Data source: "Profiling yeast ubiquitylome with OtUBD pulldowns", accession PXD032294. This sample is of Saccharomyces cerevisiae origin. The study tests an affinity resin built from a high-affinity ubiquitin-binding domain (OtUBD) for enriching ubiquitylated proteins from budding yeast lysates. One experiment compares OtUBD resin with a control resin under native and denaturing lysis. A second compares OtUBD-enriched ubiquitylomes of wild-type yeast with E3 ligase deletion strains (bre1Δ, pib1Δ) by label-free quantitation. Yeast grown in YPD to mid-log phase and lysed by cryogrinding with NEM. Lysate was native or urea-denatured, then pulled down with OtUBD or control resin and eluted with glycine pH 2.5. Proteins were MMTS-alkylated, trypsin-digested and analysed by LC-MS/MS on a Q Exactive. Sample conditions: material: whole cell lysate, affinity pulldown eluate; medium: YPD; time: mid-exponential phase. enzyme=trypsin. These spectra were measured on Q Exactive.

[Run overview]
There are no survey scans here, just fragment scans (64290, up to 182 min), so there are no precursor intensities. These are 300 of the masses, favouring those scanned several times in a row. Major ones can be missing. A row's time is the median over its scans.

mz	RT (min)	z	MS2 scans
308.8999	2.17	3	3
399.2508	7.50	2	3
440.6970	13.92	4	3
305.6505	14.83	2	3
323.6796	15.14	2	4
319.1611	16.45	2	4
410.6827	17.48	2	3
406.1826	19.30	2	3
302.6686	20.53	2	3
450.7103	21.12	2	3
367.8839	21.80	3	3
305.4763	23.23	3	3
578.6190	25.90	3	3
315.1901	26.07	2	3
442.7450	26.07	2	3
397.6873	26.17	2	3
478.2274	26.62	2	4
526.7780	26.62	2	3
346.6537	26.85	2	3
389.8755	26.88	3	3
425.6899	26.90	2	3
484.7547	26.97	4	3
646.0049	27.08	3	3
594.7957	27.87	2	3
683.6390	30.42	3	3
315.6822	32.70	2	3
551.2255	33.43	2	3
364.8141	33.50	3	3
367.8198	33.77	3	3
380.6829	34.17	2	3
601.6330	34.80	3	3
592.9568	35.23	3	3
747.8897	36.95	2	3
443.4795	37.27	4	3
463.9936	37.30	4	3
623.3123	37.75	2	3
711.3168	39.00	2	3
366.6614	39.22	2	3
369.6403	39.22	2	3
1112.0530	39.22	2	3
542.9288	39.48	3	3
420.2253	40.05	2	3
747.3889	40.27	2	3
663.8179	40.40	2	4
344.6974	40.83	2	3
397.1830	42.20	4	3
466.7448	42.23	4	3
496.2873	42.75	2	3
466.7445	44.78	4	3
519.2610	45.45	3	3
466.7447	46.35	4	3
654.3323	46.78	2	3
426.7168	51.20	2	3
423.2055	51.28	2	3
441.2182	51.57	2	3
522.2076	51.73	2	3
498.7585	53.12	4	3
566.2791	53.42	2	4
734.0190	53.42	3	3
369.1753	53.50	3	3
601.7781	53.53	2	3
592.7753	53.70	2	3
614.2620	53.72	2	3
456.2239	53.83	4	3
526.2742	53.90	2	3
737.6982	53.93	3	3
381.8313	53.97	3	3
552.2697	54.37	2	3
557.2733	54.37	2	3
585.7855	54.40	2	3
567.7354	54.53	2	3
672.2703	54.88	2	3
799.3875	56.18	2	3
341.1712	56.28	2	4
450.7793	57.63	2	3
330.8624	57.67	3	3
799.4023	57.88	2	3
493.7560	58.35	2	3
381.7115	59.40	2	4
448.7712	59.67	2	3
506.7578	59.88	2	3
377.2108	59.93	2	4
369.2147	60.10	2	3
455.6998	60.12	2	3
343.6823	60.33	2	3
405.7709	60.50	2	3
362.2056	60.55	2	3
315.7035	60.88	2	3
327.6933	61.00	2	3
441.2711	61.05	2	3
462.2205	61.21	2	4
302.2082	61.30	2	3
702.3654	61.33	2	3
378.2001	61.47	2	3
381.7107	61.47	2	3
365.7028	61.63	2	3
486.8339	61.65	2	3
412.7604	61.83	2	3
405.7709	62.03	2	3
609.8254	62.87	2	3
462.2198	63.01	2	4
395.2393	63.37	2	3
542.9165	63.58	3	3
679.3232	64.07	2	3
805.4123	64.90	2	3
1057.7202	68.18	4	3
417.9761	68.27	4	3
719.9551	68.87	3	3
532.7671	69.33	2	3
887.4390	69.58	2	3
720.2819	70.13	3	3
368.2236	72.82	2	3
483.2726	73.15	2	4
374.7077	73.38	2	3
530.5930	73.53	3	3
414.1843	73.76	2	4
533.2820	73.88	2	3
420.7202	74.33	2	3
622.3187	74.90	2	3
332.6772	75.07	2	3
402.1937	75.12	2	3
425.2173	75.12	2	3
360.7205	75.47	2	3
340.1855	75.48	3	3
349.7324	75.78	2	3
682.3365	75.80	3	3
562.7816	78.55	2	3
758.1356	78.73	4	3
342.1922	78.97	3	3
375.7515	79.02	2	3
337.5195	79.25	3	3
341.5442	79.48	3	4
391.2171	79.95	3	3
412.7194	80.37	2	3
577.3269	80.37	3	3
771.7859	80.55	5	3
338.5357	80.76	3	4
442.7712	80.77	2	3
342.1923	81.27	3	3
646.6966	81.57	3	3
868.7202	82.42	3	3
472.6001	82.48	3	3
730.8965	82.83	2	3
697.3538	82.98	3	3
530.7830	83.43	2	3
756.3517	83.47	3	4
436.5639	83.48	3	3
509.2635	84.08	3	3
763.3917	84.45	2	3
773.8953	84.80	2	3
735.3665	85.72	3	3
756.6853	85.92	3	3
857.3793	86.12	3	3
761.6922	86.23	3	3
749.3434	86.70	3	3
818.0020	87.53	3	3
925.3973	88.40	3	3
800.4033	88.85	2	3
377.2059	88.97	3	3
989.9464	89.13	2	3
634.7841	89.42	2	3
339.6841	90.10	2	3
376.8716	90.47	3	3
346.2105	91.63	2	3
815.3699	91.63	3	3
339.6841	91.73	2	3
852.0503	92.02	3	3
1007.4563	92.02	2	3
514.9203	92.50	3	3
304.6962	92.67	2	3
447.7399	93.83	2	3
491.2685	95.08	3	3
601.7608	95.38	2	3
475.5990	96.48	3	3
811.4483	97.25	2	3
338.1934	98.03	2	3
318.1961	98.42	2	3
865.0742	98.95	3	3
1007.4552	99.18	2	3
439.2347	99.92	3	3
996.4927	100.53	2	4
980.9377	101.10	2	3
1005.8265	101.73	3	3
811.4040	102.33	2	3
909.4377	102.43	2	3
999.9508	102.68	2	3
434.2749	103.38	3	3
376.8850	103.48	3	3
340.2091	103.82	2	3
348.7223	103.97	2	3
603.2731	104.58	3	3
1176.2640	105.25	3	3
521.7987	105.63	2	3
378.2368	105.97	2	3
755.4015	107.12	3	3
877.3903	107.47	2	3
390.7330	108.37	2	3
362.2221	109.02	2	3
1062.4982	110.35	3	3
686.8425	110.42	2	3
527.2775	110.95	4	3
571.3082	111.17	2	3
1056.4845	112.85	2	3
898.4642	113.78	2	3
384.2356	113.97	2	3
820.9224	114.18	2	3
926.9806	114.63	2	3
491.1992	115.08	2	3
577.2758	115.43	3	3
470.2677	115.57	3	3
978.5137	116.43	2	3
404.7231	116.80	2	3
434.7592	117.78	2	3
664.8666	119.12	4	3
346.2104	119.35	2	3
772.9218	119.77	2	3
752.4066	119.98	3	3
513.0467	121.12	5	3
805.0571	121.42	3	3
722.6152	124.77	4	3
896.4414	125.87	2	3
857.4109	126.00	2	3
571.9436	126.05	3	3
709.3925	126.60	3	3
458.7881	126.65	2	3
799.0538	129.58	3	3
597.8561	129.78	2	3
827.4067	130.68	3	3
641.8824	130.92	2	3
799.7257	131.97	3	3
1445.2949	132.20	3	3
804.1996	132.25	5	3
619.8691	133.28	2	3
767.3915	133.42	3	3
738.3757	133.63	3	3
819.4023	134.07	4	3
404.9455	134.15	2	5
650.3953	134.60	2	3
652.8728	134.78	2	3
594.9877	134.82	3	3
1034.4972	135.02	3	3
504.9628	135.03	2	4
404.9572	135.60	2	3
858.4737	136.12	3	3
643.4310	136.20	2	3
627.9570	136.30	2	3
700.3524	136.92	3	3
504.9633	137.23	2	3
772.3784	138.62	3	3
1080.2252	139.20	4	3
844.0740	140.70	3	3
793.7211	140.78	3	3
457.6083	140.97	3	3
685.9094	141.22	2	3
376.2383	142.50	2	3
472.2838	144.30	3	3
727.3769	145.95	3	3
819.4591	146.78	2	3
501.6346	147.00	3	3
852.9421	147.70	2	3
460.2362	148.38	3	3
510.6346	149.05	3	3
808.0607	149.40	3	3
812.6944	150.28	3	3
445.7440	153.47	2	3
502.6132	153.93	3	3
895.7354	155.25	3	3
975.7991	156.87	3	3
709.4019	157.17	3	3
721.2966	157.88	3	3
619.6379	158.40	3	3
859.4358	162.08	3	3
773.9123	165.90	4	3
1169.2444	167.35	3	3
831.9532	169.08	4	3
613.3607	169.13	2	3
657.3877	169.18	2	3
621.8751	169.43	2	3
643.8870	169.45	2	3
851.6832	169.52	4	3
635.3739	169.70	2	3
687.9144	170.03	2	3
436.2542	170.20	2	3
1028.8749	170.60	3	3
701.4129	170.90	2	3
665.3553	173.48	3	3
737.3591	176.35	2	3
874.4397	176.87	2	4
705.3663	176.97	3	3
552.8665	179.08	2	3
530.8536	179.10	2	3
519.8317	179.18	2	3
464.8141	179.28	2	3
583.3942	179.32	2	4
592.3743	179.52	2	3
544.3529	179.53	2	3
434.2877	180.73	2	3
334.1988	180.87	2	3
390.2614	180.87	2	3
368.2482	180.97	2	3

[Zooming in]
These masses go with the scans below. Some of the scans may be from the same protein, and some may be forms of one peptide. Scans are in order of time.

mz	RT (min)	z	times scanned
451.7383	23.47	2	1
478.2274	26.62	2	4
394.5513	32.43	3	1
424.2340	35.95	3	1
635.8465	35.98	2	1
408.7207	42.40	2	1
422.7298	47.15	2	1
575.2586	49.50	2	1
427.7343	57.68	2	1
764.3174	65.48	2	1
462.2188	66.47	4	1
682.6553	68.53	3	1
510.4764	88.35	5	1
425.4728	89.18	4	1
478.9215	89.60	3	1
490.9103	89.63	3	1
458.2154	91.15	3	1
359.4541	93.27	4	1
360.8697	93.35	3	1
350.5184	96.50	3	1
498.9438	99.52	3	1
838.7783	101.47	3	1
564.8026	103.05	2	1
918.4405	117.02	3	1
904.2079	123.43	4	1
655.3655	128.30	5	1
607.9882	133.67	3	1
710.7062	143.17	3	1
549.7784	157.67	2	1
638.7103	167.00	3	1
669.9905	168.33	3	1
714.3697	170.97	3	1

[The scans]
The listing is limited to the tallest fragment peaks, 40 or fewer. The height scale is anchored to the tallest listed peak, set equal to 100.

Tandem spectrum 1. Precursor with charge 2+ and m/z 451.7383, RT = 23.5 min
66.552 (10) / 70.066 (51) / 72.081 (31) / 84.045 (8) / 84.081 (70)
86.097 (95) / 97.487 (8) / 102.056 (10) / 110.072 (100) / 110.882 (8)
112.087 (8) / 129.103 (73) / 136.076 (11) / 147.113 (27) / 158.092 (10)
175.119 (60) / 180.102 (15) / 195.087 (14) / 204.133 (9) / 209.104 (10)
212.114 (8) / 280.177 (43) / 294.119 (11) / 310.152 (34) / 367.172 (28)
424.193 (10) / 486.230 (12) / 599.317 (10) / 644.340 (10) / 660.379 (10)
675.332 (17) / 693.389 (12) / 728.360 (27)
Peptide matches:
1. AREELER (prob. 90%)
From: Serine/threonine-protein kinase GIN4 (GIN4, Q12263)
Fragment annotation: {"86.097": "imm L/I", "175.119": "y1", "728.360": "b6", "675.332": "y5", "486.230": "b4", "599.317": "b5", "102.056": "imm E", "158.092": "y1-NH3", "112.087": "imm R-NH3", "84.045": "imm E-H2O"}

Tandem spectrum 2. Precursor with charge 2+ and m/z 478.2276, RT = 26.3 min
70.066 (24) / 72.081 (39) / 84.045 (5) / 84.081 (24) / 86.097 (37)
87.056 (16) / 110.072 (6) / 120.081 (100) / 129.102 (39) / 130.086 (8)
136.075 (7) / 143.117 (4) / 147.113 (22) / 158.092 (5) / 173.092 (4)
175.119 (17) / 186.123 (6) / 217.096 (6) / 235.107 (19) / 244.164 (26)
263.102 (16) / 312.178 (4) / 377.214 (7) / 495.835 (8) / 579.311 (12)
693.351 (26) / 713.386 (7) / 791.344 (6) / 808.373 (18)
Peptide matches:
1. FDNTTTTR (prob. 99%)
From: Probable ATP-dependent RNA helicase DHR2 (DHR2, P36009)
Fragment annotation: {"120.081": "imm F", "693.351": "y6", "235.107": "a2", "808.373": "y7", "175.119": "y1", "263.102": "b2", "87.056": "imm N", "579.311": "y5", "377.214": "y3", "158.092": "y1-NH3"}

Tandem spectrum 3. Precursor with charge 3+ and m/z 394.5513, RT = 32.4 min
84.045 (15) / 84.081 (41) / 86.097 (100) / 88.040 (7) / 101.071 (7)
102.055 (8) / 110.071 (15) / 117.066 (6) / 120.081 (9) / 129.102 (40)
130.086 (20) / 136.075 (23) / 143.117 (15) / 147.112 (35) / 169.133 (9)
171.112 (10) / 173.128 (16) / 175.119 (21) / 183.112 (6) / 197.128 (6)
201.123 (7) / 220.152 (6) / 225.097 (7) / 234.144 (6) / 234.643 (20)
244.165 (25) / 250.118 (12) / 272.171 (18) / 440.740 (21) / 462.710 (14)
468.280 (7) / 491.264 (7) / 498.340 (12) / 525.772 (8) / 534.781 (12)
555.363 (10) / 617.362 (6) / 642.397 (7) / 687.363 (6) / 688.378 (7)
Peptide matches:
1. ISTPVTDHRR (prob. 99%)
From: Protein ORM2 (ORM2, Q06144)
Fragment annotation: {"86.097": "imm L/I", "175.119": "y1", "440.740": "y7++", "234.643": "y3++", "173.128": "a2", "110.071": "imm H", "534.781": "y9++", "525.772": "y9-H2O++", "468.280": "y3", "201.123": "b2", "88.040": "imm D", "491.264": "y8++", "183.112": "b2-H2O"}

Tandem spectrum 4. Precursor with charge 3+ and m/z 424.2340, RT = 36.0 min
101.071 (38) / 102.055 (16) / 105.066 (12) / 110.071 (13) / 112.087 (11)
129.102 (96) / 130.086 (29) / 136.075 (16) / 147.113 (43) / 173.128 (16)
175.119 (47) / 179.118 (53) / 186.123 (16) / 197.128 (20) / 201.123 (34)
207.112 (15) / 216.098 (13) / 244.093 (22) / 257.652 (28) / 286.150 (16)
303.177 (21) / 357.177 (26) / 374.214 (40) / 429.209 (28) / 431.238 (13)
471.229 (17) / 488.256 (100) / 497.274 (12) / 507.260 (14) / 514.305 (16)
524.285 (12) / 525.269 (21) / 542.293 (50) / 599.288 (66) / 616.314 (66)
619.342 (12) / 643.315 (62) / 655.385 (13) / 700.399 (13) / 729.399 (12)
Peptide matches:
1. GKNEIIQNAQR (prob. 99%)
From: DNA-directed RNA polymerase II subunit RPB1 (RPO21, P04050)
Fragment annotation: {"488.256": "y4", "616.314": "y5", "599.288": "y5-NH3", "542.293": "b5", "175.119": "y1", "374.214": "y3", "101.071": "imm Q", "429.209": "b4", "357.177": "internal NEI", "244.093": "internal NE", "303.177": "y2", "525.269": "b5-NH3", "471.229": "y4-NH3", "186.123": "b2", "286.150": "y2-NH3", "102.055": "imm E", "216.098": "internal NE-CO", "524.285": "b5-H2O", "729.399": "y6", "112.087": "imm R-NH3"}

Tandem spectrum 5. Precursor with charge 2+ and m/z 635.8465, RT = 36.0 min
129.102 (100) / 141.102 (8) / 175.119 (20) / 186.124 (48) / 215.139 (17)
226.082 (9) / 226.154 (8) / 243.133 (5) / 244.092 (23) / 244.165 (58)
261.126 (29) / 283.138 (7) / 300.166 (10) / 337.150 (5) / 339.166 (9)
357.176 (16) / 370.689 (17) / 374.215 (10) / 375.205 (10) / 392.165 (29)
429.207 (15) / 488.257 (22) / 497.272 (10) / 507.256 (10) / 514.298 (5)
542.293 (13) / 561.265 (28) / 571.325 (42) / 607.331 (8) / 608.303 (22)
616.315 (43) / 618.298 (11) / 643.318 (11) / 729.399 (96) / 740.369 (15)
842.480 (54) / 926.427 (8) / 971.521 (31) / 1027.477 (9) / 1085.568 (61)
The same neutral mass as scan 4, in a different charge state and at about the same time. The peaks in common include scan 4's b2, b4, b5, y1, y3, y4, y5 and y6.
Peptide matches:
1. GKNEIIQNAQR (prob. 99%)
From: DNA-directed RNA polymerase II subunit RPB1 (RPO21, P04050)
Fragment annotation: {"729.399": "y6", "1085.568": "y9", "842.480": "y7", "186.124": "b2", "616.315": "y5", "971.521": "y8", "244.092": "internal NE", "488.257": "y4", "175.119": "y1", "215.139": "internal EI-CO", "357.176": "internal NEI", "429.207": "b4", "542.293": "b5", "374.215": "y3", "300.166": "b3", "339.166": "internal NEI-H2O", "226.082": "internal NE-H2O", "607.331": "y10++", "283.138": "b3-NH3", "514.298": "a5", "243.133": "internal EI"}

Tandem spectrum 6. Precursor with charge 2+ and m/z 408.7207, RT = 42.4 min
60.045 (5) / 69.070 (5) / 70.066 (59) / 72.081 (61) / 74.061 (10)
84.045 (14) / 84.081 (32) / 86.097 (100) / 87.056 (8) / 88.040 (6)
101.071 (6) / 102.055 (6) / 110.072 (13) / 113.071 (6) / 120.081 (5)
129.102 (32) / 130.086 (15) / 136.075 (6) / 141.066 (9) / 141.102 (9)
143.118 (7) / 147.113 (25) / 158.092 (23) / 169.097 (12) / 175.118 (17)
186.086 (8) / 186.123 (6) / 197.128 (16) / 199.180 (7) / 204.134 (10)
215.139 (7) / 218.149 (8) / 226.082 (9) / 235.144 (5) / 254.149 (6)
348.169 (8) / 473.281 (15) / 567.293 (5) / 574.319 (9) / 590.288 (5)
Peptide matches:
1. VNNWVGK (prob. 70%)
2. GRDNVGAK (prob. 5%)
3. anything else (prob. 25%)
More than one sequence is compatible with the scan.
From: Protein ERP6 (ERP6, P53198), if the peptide is right
Fragment annotation under the best match: {"72.081": "imm V", "129.102": "y1-H2O", "84.081": "imm K-NH3", "147.113": "y1", "130.086": "y1-NH3", "204.134": "y2", "87.056": "imm N", "186.123": "a2"}

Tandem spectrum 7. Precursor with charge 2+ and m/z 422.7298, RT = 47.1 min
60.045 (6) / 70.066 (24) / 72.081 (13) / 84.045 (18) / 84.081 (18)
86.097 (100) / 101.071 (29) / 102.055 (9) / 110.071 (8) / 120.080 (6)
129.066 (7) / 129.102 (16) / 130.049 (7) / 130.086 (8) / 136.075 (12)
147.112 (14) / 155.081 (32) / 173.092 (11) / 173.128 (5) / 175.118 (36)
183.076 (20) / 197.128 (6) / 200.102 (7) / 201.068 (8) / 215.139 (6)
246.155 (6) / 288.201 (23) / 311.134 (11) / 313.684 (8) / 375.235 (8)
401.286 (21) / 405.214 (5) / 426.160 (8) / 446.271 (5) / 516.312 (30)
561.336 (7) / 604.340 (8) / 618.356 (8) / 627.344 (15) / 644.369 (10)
Peptide matches:
1. EAQDLIR (prob. 99%)
From: Serine/threonine-protein kinase GIN4 (GIN4, Q12263)
Fragment annotation: {"86.097": "imm L/I", "175.118": "y1", "516.312": "y4", "101.071": "imm Q", "288.201": "y2", "401.286": "y3", "183.076": "b2-H2O", "84.045": "imm E-H2O", "627.344": "y5-NH3", "311.134": "b3-H2O", "173.092": "a2", "644.369": "y5", "102.055": "a1", "426.160": "b4-H2O", "313.684": "y5-H2O++", "200.102": "internal AQ"}

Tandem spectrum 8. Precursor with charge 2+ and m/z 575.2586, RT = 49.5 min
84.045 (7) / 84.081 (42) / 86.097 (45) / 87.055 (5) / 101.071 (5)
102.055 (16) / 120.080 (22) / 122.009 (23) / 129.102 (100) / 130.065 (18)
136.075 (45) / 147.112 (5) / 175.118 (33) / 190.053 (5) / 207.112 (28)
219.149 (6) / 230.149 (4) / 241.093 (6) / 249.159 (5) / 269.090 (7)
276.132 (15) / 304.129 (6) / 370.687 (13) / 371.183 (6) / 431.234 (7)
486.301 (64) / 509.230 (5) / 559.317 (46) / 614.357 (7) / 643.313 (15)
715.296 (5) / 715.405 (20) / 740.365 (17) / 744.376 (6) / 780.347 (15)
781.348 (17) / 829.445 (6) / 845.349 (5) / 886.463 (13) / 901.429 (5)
Peptide matches:
1. GGC(+45.99)GNTQPTIR (prob. 99%)
From: DNA-directed RNA polymerase II subunit RPB1 (RPO21, P04050)
Fragment annotation: {"486.301": "y4", "86.097": "imm L/I", "175.118": "y1", "715.405": "y6", "886.463": "y8", "84.045": "imm Q-NH3", "614.357": "y5", "829.445": "y7", "87.055": "a2", "509.230": "y9-H2O++", "101.071": "imm Q"}

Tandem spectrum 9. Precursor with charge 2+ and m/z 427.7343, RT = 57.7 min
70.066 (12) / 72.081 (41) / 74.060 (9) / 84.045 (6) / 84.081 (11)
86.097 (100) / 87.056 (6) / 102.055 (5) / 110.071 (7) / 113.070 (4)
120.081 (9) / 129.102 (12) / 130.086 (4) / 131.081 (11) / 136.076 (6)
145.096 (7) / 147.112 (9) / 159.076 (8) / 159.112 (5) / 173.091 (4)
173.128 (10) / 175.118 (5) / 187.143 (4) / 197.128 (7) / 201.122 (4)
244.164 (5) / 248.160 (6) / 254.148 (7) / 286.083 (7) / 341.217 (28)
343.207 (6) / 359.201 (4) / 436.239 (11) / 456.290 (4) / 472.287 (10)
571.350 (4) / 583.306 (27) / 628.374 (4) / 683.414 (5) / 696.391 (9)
Peptide matches:
1. ASIFSTTK (prob. 99%)
From: Serine/threonine-protein kinase GIN4 (GIN4, Q12263)
Fragment annotation: {"86.097": "imm L/I", "583.306": "y5", "129.102": "y1-H2O", "436.239": "y4", "131.081": "a2", "84.081": "imm K-NH3", "173.128": "internal SI-CO", "120.081": "imm F", "74.060": "imm T", "147.112": "y1", "696.391": "y6", "159.076": "b2", "254.148": "b3-H2O", "248.160": "y2", "244.164": "a3", "201.122": "internal SI", "130.086": "y1-NH3"}

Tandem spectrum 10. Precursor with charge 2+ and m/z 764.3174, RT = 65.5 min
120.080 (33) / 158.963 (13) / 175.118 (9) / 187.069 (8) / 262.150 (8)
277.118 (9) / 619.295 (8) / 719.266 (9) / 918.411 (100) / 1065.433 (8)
Peptide matches:
1. GEFEM(+15.99)PSDDEISR (prob. 99%)
From: Serine/threonine-protein kinase GIN4 (GIN4, Q12263)
Fragment annotation: {"918.411": "y8", "120.080": "imm F", "277.118": "internal EF", "175.118": "y1", "1065.433": "y9", "619.295": "y5", "262.150": "y2", "187.069": "b2"}

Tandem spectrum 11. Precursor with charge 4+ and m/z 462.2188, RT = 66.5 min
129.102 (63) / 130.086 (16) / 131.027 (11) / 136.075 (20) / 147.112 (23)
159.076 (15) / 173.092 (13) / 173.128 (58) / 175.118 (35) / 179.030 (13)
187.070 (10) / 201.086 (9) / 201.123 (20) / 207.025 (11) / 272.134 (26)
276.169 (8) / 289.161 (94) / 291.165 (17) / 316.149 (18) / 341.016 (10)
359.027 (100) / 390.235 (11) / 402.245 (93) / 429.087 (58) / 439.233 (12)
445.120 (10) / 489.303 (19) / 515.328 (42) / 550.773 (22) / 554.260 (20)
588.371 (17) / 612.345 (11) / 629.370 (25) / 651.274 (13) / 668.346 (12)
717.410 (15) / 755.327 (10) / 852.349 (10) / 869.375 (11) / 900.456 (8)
Peptide matches:
1. SLDAETEAEEDHMLKK (prob. 90%)
From: DNA-directed RNA polymerase II subunit RPB1 (RPO21, P04050)
Fragment annotation: {"129.102": "y1-H2O", "173.128": "a2", "147.112": "y1", "550.773": "y9++", "201.123": "b2", "316.149": "b3", "130.086": "y1-NH3", "900.456": "y7"}

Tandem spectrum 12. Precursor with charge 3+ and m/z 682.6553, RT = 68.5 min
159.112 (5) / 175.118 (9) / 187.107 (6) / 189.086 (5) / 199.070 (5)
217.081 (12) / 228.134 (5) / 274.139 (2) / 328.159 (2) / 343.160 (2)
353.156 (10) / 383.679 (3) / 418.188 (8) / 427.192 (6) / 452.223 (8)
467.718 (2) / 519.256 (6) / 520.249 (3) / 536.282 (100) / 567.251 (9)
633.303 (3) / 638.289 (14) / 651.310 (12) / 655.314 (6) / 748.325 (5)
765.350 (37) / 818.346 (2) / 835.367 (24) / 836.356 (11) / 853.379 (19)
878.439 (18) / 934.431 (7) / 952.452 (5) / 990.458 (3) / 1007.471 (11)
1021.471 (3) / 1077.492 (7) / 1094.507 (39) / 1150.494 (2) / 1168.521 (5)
Peptide matches:
1. TNHVDAQSVSELNDPTYR (prob. 99%)
From: Protein ECM3 (ECM3, Q99252)
Fragment annotation: {"536.282": "y4", "1094.507": "y9", "765.350": "y6", "835.367": "b8-H2O", "853.379": "b8", "878.439": "y7", "638.289": "b6", "651.310": "y5", "217.081": "internal SE", "836.356": "b8-NH3", "1007.471": "y8", "353.156": "b3", "175.118": "y1", "567.251": "b5", "418.188": "b8-H2O++", "452.223": "b4", "934.431": "b9-H2O", "1077.492": "y9-NH3", "427.192": "b8++", "519.256": "y4-NH3", "187.107": "internal SV", "159.112": "internal SV-CO", "1168.521": "b11", "199.070": "b2-NH3", "952.452": "b9", "189.086": "internal SE-CO", "228.134": "internal LN", "633.303": "y5-H2O", "1021.471": "b10-H2O", "520.249": "b10++", "990.458": "y8-NH3", "383.679": "b7++", "274.139": "internal SVS", "467.718": "b9-H2O++", "343.160": "internal LND"}

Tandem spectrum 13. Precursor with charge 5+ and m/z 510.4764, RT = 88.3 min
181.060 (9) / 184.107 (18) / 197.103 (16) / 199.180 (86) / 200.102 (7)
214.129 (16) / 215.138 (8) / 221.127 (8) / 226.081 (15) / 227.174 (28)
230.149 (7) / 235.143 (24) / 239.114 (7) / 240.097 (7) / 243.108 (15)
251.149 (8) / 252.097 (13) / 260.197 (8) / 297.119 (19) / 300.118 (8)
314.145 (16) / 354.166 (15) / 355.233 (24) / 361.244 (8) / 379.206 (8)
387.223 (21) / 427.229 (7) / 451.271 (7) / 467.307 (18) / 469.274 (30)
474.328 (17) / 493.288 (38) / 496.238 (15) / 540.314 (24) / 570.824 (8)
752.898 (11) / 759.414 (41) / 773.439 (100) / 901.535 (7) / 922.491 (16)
Peptide matches:
1. IIQNAQQTFHIDHTKPSDLTIK (prob. 90%)
From: DNA-directed RNA polymerase II subunit RPB1 (RPO21, P04050)
Fragment annotation: {"773.439": "y7", "199.180": "a2", "469.274": "b4", "227.174": "b2", "540.314": "b5", "355.233": "b3", "387.223": "y7++", "474.328": "y4", "314.145": "internal QNA", "243.108": "internal QN", "251.149": "internal HI", "361.244": "y3", "215.138": "internal LT", "260.197": "y2", "300.118": "internal PSD", "200.102": "internal AQ", "451.271": "y8++", "239.114": "internal HT", "427.229": "internal IQNA", "230.149": "internal TK", "901.535": "y8"}

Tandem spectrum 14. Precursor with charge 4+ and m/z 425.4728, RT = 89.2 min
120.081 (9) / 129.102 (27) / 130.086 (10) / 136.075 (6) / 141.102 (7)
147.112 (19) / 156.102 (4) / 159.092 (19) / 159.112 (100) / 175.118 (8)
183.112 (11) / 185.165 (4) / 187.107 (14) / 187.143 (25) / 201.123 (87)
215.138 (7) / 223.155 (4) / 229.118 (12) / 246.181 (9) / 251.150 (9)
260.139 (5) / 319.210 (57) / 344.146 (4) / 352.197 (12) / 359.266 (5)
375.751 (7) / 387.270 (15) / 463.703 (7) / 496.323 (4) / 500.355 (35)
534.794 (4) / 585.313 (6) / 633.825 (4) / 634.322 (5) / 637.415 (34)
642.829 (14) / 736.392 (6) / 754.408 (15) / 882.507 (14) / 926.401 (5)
Peptide matches:
1. SVDLDTWKEEHLVK (prob. 99%)
From: ADP-ribosylation factor GTPase-activating protein effector protein 2 (AGE2, P40529)
Fragment annotation: {"159.112": "a2", "129.102": "y1-H2O", "159.092": "imm W", "147.112": "y1", "754.408": "y6", "642.829": "y10++", "187.107": "b2", "882.507": "y7", "130.086": "y1-NH3", "246.181": "y2", "585.313": "y9++", "736.392": "y6-H2O", "634.322": "y10-NH3++", "359.266": "y3", "496.323": "y4", "534.794": "y8++", "633.825": "y10-H2O++", "344.146": "internal DLD"}

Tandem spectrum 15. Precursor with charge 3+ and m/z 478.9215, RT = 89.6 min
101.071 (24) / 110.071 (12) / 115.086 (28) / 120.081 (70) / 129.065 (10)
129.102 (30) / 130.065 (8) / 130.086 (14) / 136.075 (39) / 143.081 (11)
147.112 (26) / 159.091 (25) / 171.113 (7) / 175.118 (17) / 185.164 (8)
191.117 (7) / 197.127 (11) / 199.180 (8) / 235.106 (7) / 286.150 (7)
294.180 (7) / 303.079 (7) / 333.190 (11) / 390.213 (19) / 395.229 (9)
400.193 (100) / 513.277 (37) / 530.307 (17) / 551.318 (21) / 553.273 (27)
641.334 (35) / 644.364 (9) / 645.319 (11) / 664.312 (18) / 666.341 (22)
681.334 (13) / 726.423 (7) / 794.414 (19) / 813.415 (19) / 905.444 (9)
Peptide matches:
1. RAGDIQLQYGWK (prob. 99%)
From: DNA-directed RNA polymerase II subunit RPB1 (RPO21, P04050)
Fragment annotation: {"400.193": "b4", "136.075": "imm Y", "513.277": "b5", "641.334": "b6", "129.102": "y1-H2O", "553.273": "y4", "147.112": "y1", "159.091": "imm W", "101.071": "imm Q", "390.213": "y3", "794.414": "y6", "664.312": "y5-NH3", "130.086": "y1-NH3", "681.334": "y5", "333.190": "y2", "129.065": "internal AG", "905.444": "y7-NH3"}

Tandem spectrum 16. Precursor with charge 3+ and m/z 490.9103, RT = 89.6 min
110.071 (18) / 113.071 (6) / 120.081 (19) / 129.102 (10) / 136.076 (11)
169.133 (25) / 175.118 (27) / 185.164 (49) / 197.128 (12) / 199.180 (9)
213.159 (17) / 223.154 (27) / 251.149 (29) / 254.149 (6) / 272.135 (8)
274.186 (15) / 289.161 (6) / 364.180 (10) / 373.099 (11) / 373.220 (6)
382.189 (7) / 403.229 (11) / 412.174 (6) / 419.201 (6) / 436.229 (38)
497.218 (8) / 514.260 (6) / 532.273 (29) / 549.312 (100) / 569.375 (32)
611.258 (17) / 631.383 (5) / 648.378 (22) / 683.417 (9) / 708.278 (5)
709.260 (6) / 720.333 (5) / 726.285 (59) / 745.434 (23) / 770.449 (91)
Peptide matches:
1. HIMDNDPVLFNR (prob. 99%)
From: DNA-directed RNA polymerase II subunit RPB1 (RPO21, P04050)
Fragment annotation: {"549.312": "y4", "726.285": "b6", "185.164": "internal VL-CO", "436.229": "y3", "251.149": "b2", "175.118": "y1", "223.154": "a2", "169.133": "internal PV-CO", "745.434": "y6", "648.378": "y5", "120.081": "imm F", "110.071": "imm H", "213.159": "internal VL", "611.258": "b5", "197.128": "internal PV", "364.180": "b3-H2O", "497.218": "b4", "272.135": "y2-NH3", "382.189": "b3", "709.260": "b6-NH3", "419.201": "y3-NH3", "373.220": "y6++", "289.161": "y2", "412.174": "b7++", "708.278": "b6-H2O"}

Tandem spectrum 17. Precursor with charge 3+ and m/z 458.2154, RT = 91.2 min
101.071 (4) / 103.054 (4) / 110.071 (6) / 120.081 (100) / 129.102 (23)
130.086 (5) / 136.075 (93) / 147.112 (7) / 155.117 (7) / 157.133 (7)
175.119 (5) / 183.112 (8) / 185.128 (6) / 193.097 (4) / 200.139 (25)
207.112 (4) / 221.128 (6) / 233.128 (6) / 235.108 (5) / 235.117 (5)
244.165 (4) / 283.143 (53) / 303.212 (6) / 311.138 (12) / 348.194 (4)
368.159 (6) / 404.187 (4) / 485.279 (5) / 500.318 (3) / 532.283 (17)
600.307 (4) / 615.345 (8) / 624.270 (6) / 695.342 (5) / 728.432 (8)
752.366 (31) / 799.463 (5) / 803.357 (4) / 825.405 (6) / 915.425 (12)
Peptide matches:
1. FYFYGYGGDRK (prob. 99%)
From: Protein ERP6 (ERP6, P53198)
Fragment annotation: {"120.081": "imm F", "136.075": "imm Y", "283.143": "a2", "752.366": "y7", "129.102": "y1-H2O", "532.283": "y5", "311.138": "b2", "915.425": "y8", "147.112": "y1", "303.212": "y2", "368.159": "internal FYG", "130.086": "y1-NH3", "695.342": "y6"}

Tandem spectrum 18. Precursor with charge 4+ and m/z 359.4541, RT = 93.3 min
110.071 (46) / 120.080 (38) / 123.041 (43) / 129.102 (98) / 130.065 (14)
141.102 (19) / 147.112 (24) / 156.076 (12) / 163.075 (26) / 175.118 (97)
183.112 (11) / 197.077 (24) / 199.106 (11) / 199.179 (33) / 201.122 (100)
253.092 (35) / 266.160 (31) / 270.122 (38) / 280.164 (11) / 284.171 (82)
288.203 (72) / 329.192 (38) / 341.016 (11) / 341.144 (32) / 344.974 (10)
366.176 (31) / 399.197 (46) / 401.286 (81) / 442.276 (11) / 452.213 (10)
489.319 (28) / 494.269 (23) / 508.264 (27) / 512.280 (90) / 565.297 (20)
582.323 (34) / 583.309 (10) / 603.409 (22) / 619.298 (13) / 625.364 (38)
Peptide matches:
1. DLKPENLLLDHK (prob. 99%)
From: Serine/threonine-protein kinase GIN4 (GIN4, Q12263)
Fragment annotation: {"201.122": "a2", "129.102": "y1-H2O", "512.280": "y4", "284.171": "y2", "399.197": "y3", "110.071": "imm H", "625.364": "y5", "341.144": "internal PEN", "266.160": "y2-H2O", "366.176": "internal LDH", "147.112": "y1", "494.269": "y4-H2O", "565.297": "b5-H2O", "583.309": "b5"}

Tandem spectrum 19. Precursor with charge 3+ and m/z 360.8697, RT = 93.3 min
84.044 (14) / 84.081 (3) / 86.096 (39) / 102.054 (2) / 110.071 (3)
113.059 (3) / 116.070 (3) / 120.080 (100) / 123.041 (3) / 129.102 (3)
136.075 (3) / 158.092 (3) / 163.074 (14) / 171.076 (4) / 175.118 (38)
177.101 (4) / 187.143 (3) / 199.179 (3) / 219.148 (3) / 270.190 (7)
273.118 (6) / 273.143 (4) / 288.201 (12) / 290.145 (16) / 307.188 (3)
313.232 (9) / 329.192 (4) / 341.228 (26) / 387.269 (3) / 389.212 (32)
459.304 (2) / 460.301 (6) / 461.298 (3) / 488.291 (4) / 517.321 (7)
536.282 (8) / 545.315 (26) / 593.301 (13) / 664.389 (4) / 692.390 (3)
Peptide matches:
1. RIAFGFVDR (prob. 99%)
From: DNA-directed RNA polymerase II subunit RPB1 (RPO21, P04050)
Fragment annotation: {"120.080": "imm F", "86.096": "imm L/I", "175.118": "y1", "389.212": "y3", "545.315": "b5", "341.228": "b3", "290.145": "y2", "593.301": "y5", "313.232": "a3", "536.282": "y4", "270.190": "b2", "517.321": "a5", "460.301": "a4", "273.118": "y2-NH3", "488.291": "b4", "664.389": "a6", "692.390": "b6", "158.092": "y1-NH3"}

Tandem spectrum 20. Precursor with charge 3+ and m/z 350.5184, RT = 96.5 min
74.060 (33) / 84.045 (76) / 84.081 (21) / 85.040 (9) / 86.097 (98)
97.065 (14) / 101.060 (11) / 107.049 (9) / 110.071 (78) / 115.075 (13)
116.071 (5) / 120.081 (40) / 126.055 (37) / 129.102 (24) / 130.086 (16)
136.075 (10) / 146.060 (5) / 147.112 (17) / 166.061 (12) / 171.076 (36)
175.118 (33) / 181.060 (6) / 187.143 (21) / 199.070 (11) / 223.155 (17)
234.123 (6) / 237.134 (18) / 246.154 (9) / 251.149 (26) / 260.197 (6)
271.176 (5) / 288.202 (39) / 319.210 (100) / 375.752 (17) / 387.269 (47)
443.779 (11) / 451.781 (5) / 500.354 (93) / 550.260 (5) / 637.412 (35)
Peptide matches: no reliable match

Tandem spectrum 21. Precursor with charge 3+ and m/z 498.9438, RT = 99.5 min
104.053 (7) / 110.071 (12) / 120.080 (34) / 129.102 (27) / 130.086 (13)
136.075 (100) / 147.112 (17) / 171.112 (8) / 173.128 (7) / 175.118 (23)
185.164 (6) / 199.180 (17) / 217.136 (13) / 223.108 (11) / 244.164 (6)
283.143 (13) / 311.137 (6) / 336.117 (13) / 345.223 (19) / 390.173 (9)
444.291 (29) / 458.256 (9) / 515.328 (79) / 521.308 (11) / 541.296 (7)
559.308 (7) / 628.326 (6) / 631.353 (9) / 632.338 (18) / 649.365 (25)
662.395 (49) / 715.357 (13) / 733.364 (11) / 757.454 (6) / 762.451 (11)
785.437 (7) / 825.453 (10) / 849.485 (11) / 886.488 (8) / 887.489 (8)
Peptide matches:
1. KITDTSSLQNFIK (prob. 99%)
From: ADP-ribosylation factor GTPase-activating protein effector protein 2 (AGE2, P40529)
Fragment annotation: {"120.080": "imm F", "129.102": "y1-H2O", "649.365": "y5", "632.338": "y5-NH3", "147.112": "y1", "715.357": "b7-H2O", "130.086": "y1-NH3", "733.364": "b7", "762.451": "y6", "849.485": "y7", "521.308": "y4", "458.256": "b4", "390.173": "internal QNF", "559.308": "b5", "541.296": "b5-H2O", "628.326": "b6-H2O"}

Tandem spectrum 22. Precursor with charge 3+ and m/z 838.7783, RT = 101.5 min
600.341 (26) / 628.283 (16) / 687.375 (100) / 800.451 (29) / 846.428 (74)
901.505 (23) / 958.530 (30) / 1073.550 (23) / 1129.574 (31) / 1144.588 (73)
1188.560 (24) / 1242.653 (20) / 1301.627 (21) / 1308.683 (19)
Peptide matches:
1. KSSISSQGAPSVLQADGTISPNLTR (prob. 90%)
From: Protein ECM3 (ECM3, Q99252)
Fragment annotation: {"687.375": "y6", "846.428": "b9", "1144.588": "y11", "1129.574": "b12", "958.530": "y9", "800.451": "y7", "600.341": "y5", "901.505": "y8", "1073.550": "y10", "1242.653": "b13"}

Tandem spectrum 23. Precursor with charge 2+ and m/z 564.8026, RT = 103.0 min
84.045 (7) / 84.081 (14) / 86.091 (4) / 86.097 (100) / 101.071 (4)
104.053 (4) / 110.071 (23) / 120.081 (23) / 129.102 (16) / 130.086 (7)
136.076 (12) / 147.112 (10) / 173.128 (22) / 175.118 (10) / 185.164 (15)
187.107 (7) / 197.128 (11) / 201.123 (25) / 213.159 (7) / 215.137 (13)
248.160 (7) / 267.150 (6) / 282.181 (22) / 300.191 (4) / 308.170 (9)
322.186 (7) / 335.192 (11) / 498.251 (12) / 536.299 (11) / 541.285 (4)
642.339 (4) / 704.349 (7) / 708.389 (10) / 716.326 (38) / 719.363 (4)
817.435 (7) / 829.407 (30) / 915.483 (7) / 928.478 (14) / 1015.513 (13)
Peptide matches:
1. LSVLSMYSTK (prob. 99%)
From: Serine/threonine-protein kinase GIN4 (GIN4, Q12263)
Fragment annotation: {"86.097": "imm L/I", "716.326": "y6", "829.407": "y7", "201.123": "b2", "173.128": "a2", "282.181": "b3-H2O", "129.102": "y1-H2O", "185.164": "internal VL-CO", "928.478": "y8", "84.081": "imm K-NH3", "1015.513": "y9", "498.251": "y4", "136.076": "imm Y", "335.192": "y3", "147.112": "y1", "187.107": "internal SV", "213.159": "internal VL", "130.086": "y1-NH3", "248.160": "y2", "300.191": "b3", "104.053": "imm M"}

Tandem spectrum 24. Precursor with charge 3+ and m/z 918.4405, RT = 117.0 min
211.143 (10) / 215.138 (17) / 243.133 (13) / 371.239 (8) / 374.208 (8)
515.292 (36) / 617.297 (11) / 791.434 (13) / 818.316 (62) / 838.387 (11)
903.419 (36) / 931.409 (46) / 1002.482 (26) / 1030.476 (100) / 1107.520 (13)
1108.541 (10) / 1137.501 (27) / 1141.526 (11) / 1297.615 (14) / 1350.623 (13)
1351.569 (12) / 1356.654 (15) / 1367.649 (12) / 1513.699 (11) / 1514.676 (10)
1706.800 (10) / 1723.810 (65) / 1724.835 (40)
Peptide matches:
1. SRETDDNIVPLYENSNDYIGSPVR (prob. 90%)
From: Uncharacterized membrane protein YMR155W (YMR155W, Q03795)
Fragment annotation: {"1030.476": "b9", "1723.810": "y15", "931.409": "b8", "515.292": "y5", "903.419": "a8", "1002.482": "a9", "791.434": "y7", "1350.623": "y12", "1513.699": "y13", "211.143": "internal PL", "1706.800": "y15-NH3", "371.239": "y3", "374.208": "internal PLY"}

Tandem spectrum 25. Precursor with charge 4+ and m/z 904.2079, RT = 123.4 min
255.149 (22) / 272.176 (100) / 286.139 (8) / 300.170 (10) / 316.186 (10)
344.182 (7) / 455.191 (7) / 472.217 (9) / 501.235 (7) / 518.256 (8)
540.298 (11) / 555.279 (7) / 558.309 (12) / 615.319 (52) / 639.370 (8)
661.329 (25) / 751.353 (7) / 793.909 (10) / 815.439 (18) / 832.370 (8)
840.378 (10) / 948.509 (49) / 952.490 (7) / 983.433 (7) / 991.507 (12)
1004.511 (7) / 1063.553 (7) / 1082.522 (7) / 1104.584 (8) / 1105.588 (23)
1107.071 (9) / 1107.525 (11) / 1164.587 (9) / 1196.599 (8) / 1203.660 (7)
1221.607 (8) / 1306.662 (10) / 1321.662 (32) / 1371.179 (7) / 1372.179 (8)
Peptide matches:
1. WIGDLSSIEGLNDSTEPVLHKPSANHSLPASNAR with an M+1 precursor (prob. 90%)
From: ADP-ribosylation factor GTPase-activating protein effector protein 2 (AGE2, P40529)
Fragment annotation: {"272.176": "a2", "615.319": "y6", "948.509": "y18++", "1321.662": "y13", "661.329": "y13++", "815.439": "y8", "1306.662": "y25++", "793.909": "y15++", "300.170": "b2", "1107.071": "y21++", "472.217": "b4", "1164.587": "y22++", "286.139": "internal IGD", "1221.607": "y23++", "1371.179": "y26++", "1082.522": "b20++", "501.235": "y5-NH3", "1063.553": "y20++", "1004.511": "y19-NH3++", "952.490": "y9"}

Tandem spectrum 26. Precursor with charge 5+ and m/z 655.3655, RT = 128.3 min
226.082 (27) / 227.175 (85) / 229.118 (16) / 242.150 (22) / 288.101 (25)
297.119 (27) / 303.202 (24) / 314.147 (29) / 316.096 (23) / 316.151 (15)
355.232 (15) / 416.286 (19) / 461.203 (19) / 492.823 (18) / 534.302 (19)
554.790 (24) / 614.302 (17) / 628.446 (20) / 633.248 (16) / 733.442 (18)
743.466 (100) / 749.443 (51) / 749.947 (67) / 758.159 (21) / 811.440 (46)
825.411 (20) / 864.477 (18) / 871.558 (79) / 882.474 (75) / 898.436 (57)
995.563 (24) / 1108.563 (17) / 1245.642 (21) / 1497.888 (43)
Compared with scan 13, this peptide measures about 724.45 Da heavier. Recurring here: scan 13's b2 and b3. Moved by the same mass, divided by the ion's charge: scan 13's y7 to 1497.888 (y14 here), y7++ to 749.443 (y14++ here).
Peptide matches:
1. IIQNAQQTFHIDHTKPSDLTIKDIVLGVK (prob. 90%)
From: DNA-directed RNA polymerase II subunit RPB1 (RPO21, P04050)
Fragment annotation: {"743.466": "y7", "227.175": "b2", "871.558": "y8", "749.947": "y14++ isotope", "749.443": "y14++", "1497.888": "y14", "314.147": "internal QNA", "303.202": "y3", "242.150": "internal IQ", "416.286": "y4", "492.823": "y9++", "229.118": "internal ID", "316.151": "internal SDL", "355.232": "b3"}

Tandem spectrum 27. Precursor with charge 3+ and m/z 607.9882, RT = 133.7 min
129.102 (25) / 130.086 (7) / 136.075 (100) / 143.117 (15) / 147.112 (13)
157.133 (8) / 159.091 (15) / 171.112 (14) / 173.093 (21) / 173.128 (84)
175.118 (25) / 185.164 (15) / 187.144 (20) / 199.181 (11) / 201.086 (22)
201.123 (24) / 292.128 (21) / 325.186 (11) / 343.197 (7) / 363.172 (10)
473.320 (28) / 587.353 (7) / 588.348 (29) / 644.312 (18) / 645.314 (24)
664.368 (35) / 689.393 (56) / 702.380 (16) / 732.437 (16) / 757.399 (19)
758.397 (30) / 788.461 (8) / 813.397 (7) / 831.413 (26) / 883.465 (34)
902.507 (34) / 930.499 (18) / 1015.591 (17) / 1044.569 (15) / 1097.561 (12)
Peptide matches:
1. SLYQEWLNVTN(+0.98)GLKR (prob. 98%)
From: mRNA 3'-end-processing protein RNA14 (RNA14, P25298)
Fragment annotation: {"136.075": "imm Y", "173.128": "a2", "689.393": "y6", "902.507": "y8", "588.348": "y5", "473.320": "y4", "175.118": "y1", "201.123": "b2", "292.128": "internal YQ", "1015.591": "y9", "143.117": "internal GL-CO", "159.091": "imm W", "171.112": "internal GL", "788.461": "y7"}

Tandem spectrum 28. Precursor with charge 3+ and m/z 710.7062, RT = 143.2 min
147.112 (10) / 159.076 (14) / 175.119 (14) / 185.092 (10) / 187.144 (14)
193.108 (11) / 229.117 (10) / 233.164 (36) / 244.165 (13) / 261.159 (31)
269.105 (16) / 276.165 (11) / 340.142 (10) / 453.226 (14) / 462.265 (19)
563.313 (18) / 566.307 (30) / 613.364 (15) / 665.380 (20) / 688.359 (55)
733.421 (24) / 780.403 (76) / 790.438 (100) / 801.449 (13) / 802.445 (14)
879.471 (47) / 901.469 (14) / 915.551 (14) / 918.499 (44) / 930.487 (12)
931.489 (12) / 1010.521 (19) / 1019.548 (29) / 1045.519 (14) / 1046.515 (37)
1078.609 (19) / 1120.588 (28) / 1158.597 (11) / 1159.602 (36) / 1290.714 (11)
Peptide matches:
1. HMALLVDVMTTQGGLTSVTR (prob. 99%)
From: DNA-directed RNA polymerase II subunit RPB1 (RPO21, P04050)
Fragment annotation: {"790.438": "y8", "780.403": "b7", "879.471": "b8", "918.499": "y9", "566.307": "b5", "1019.548": "y10", "1120.588": "y11", "733.421": "y7", "665.380": "b6", "462.265": "y4", "1010.521": "b9", "563.313": "y5", "269.105": "b2", "901.469": "y9-NH3", "453.226": "b4", "175.119": "y1", "276.165": "y2", "340.142": "b3"}

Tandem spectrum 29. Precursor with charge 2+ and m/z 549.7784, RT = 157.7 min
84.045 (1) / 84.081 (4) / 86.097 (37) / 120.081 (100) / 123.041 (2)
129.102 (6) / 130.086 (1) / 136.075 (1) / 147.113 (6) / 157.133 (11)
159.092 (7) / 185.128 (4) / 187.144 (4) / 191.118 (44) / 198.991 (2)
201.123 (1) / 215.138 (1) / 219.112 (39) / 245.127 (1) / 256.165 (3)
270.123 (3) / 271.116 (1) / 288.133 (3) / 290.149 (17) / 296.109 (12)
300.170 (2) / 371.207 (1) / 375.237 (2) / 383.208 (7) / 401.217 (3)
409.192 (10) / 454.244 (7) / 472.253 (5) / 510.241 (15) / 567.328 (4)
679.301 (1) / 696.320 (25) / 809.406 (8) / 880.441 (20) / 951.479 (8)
Peptide matches:
1. FAAIWTLC(+45.99)K (prob. 99%)
From: DNA-directed RNA polymerase II subunit RPB1 (RPO21, P04050)
Fragment annotation: {"120.081": "imm F", "191.118": "a2", "219.112": "b2", "86.097": "imm L/I", "696.320": "y5", "880.441": "y7", "290.149": "b3", "510.241": "y4", "296.109": "y2", "157.133": "internal AI-CO", "409.192": "y3", "809.406": "y6", "951.479": "y8", "383.208": "internal IWT-H2O", "159.092": "imm W", "147.113": "y1", "129.102": "y1-H2O", "472.253": "internal AIWT", "84.081": "imm K-NH3", "187.144": "internal TL-CO", "185.128": "internal AI", "288.133": "internal WT", "270.123": "internal WT-H2O", "401.217": "internal IWT", "256.165": "internal AAI", "300.170": "internal IW", "371.207": "internal AIW", "215.138": "internal TL", "130.086": "y1-NH3"}

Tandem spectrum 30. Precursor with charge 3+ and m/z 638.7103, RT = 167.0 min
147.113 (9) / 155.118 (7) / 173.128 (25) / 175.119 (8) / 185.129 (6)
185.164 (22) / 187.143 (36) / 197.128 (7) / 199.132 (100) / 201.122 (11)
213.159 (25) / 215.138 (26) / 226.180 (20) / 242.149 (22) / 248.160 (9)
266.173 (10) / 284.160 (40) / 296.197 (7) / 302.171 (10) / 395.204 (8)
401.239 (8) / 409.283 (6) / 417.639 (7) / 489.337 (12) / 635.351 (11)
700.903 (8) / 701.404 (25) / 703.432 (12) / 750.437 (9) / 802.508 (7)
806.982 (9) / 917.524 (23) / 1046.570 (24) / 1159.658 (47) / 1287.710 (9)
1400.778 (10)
Peptide matches:
1. LSTLVLQLEDVVDKLTK (prob. 99%)
From: Coronin-like protein (CRN1, Q06440)
Fragment annotation: {"1159.658": "y10", "284.160": "b3-H2O", "187.143": "internal TL-CO", "215.138": "internal TL", "173.128": "a2", "213.159": "internal LV", "1046.570": "y9", "917.524": "y8", "242.149": "internal LQ", "185.164": "internal LV-CO", "489.337": "y4", "703.432": "y6", "635.351": "y11-H2O++", "201.122": "b2", "1400.778": "y12", "302.171": "b3", "750.437": "y13++", "1287.710": "y11", "147.113": "y1", "806.982": "y14++", "248.160": "y2", "700.903": "y12++", "401.239": "internal STLV", "802.508": "y7", "197.128": "internal TL-H2O"}

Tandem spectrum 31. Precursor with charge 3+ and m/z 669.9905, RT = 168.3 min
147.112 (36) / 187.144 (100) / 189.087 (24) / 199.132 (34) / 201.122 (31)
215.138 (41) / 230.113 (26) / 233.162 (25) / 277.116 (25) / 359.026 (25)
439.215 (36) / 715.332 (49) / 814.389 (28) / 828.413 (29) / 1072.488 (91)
Peptide matches:
1. TSSNFATLIDEIFEYEK with an M+1 precursor (prob. 85%)
2. anything else (prob. 15%)
From: Serine/threonine-protein kinase GIN4 (GIN4, Q12263)
Fragment annotation: {"187.144": "internal TL-CO", "1072.488": "y8", "715.332": "y5", "215.138": "internal TL", "147.112": "y1", "439.215": "y3", "828.413": "y6", "277.116": "internal FE", "189.087": "b2"}

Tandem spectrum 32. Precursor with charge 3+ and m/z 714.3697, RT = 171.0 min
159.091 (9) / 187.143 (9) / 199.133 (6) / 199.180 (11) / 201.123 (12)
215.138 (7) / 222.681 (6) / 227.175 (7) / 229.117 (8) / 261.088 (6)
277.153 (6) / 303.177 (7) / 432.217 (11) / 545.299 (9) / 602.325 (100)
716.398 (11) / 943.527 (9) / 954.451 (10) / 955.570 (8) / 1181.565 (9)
Peptide matches:
1. IYTNSFIDIMEVLGIEAGR (prob. 90%)
From: DNA-directed RNA polymerase II subunit RPB1 (RPO21, P04050)
Fragment annotation: {"602.325": "y6", "201.123": "internal ID-CO", "432.217": "y4", "954.451": "b8", "545.299": "y5", "943.527": "y9", "1181.565": "b10-NH3", "229.117": "internal ID", "303.177": "y3", "277.153": "b2", "261.088": "internal ME"}

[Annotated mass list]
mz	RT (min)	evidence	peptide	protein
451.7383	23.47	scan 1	AREELER	GIN4
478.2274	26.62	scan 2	FDNTTTTR	DHR2
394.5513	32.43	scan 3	ISTPVTDHRR	ORM2
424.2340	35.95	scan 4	GKNEIIQNAQR	RPO21
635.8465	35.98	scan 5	GKNEIIQNAQR	RPO21
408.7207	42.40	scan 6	VNNWVGK (uncertain)	ERP6, if the peptide is right
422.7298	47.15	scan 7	EAQDLIR	GIN4
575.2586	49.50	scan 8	GGC(+45.99)GNTQPTIR	RPO21
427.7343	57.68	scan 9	ASIFSTTK	GIN4
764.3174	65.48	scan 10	GEFEM(+15.99)PSDDEISR	GIN4
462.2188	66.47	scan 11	SLDAETEAEEDHMLKK	RPO21
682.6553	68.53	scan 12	TNHVDAQSVSELNDPTYR	ECM3
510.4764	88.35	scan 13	IIQNAQQTFHIDHTKPSDLTIK	RPO21
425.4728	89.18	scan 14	SVDLDTWKEEHLVK	AGE2
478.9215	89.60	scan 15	RAGDIQLQYGWK	RPO21
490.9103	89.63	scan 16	HIMDNDPVLFNR	RPO21
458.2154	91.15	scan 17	FYFYGYGGDRK	ERP6
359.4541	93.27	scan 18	DLKPENLLLDHK	GIN4
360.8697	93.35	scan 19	RIAFGFVDR	RPO21
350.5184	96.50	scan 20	no label	-
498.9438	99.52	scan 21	KITDTSSLQNFIK	AGE2
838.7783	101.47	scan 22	KSSISSQGAPSVLQADGTISPNLTR	ECM3
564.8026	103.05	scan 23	LSVLSMYSTK	GIN4
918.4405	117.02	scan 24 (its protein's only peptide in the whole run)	SRETDDNIVPLYENSNDYIGSPVR	YMR155W (rests on one peptide)
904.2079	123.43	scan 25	WIGDLSSIEGLNDSTEPVLHKPSANHSLPASNAR with an M+1 precursor	AGE2
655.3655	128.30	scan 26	IIQNAQQTFHIDHTKPSDLTIKDIVLGVK	RPO21
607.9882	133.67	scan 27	SLYQEWLNVTN(+0.98)GLKR	RNA14
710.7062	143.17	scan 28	HMALLVDVMTTQGGLTSVTR	RPO21
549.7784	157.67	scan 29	FAAIWTLC(+45.99)K	RPO21
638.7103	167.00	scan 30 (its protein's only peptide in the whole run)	LSTLVLQLEDVVDKLTK	CRN1 (rests on one peptide)
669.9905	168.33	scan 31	TSSNFATLIDEIFEYEK with an M+1 precursor	GIN4
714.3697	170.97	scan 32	IYTNSFIDIMEVLGIEAGR	RPO21

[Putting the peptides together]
- Scans 1, 7, 9, 10, 18, 23 and 31: 7 peptides of Serine/threonine-protein kinase GIN4 (GIN4, Q12263). These scans cover residues 156-167, 248-267, 482-489, 539-555, 575-581 and 811-820 of its 1142 residues.
- Scans 4, 5, 8, 11, 13, 15, 16, 19, 26, 28, 29 and 32: 11 peptides of DNA-directed RNA polymerase II subunit RPB1 (RPO21, P04050). These scans cover residues 135-143, 165-175, 420-431, 435-446, 774-782, 963-991, 1002-1012, 1247-1262, 1327-1345 and 1367-1386 of its 1733 residues.
- Scans 12 and 22: 2 peptides of Protein ECM3 (ECM3, Q99252). These scans cover residues 271-288 and 348-372 of its 613 residues.
- Scans 14, 21 and 25: 3 peptides of ADP-ribosylation factor GTPase-activating protein effector protein 2 (AGE2, P40529). These scans cover residues 63-76, 102-114 and 122-155 of its 298 residues.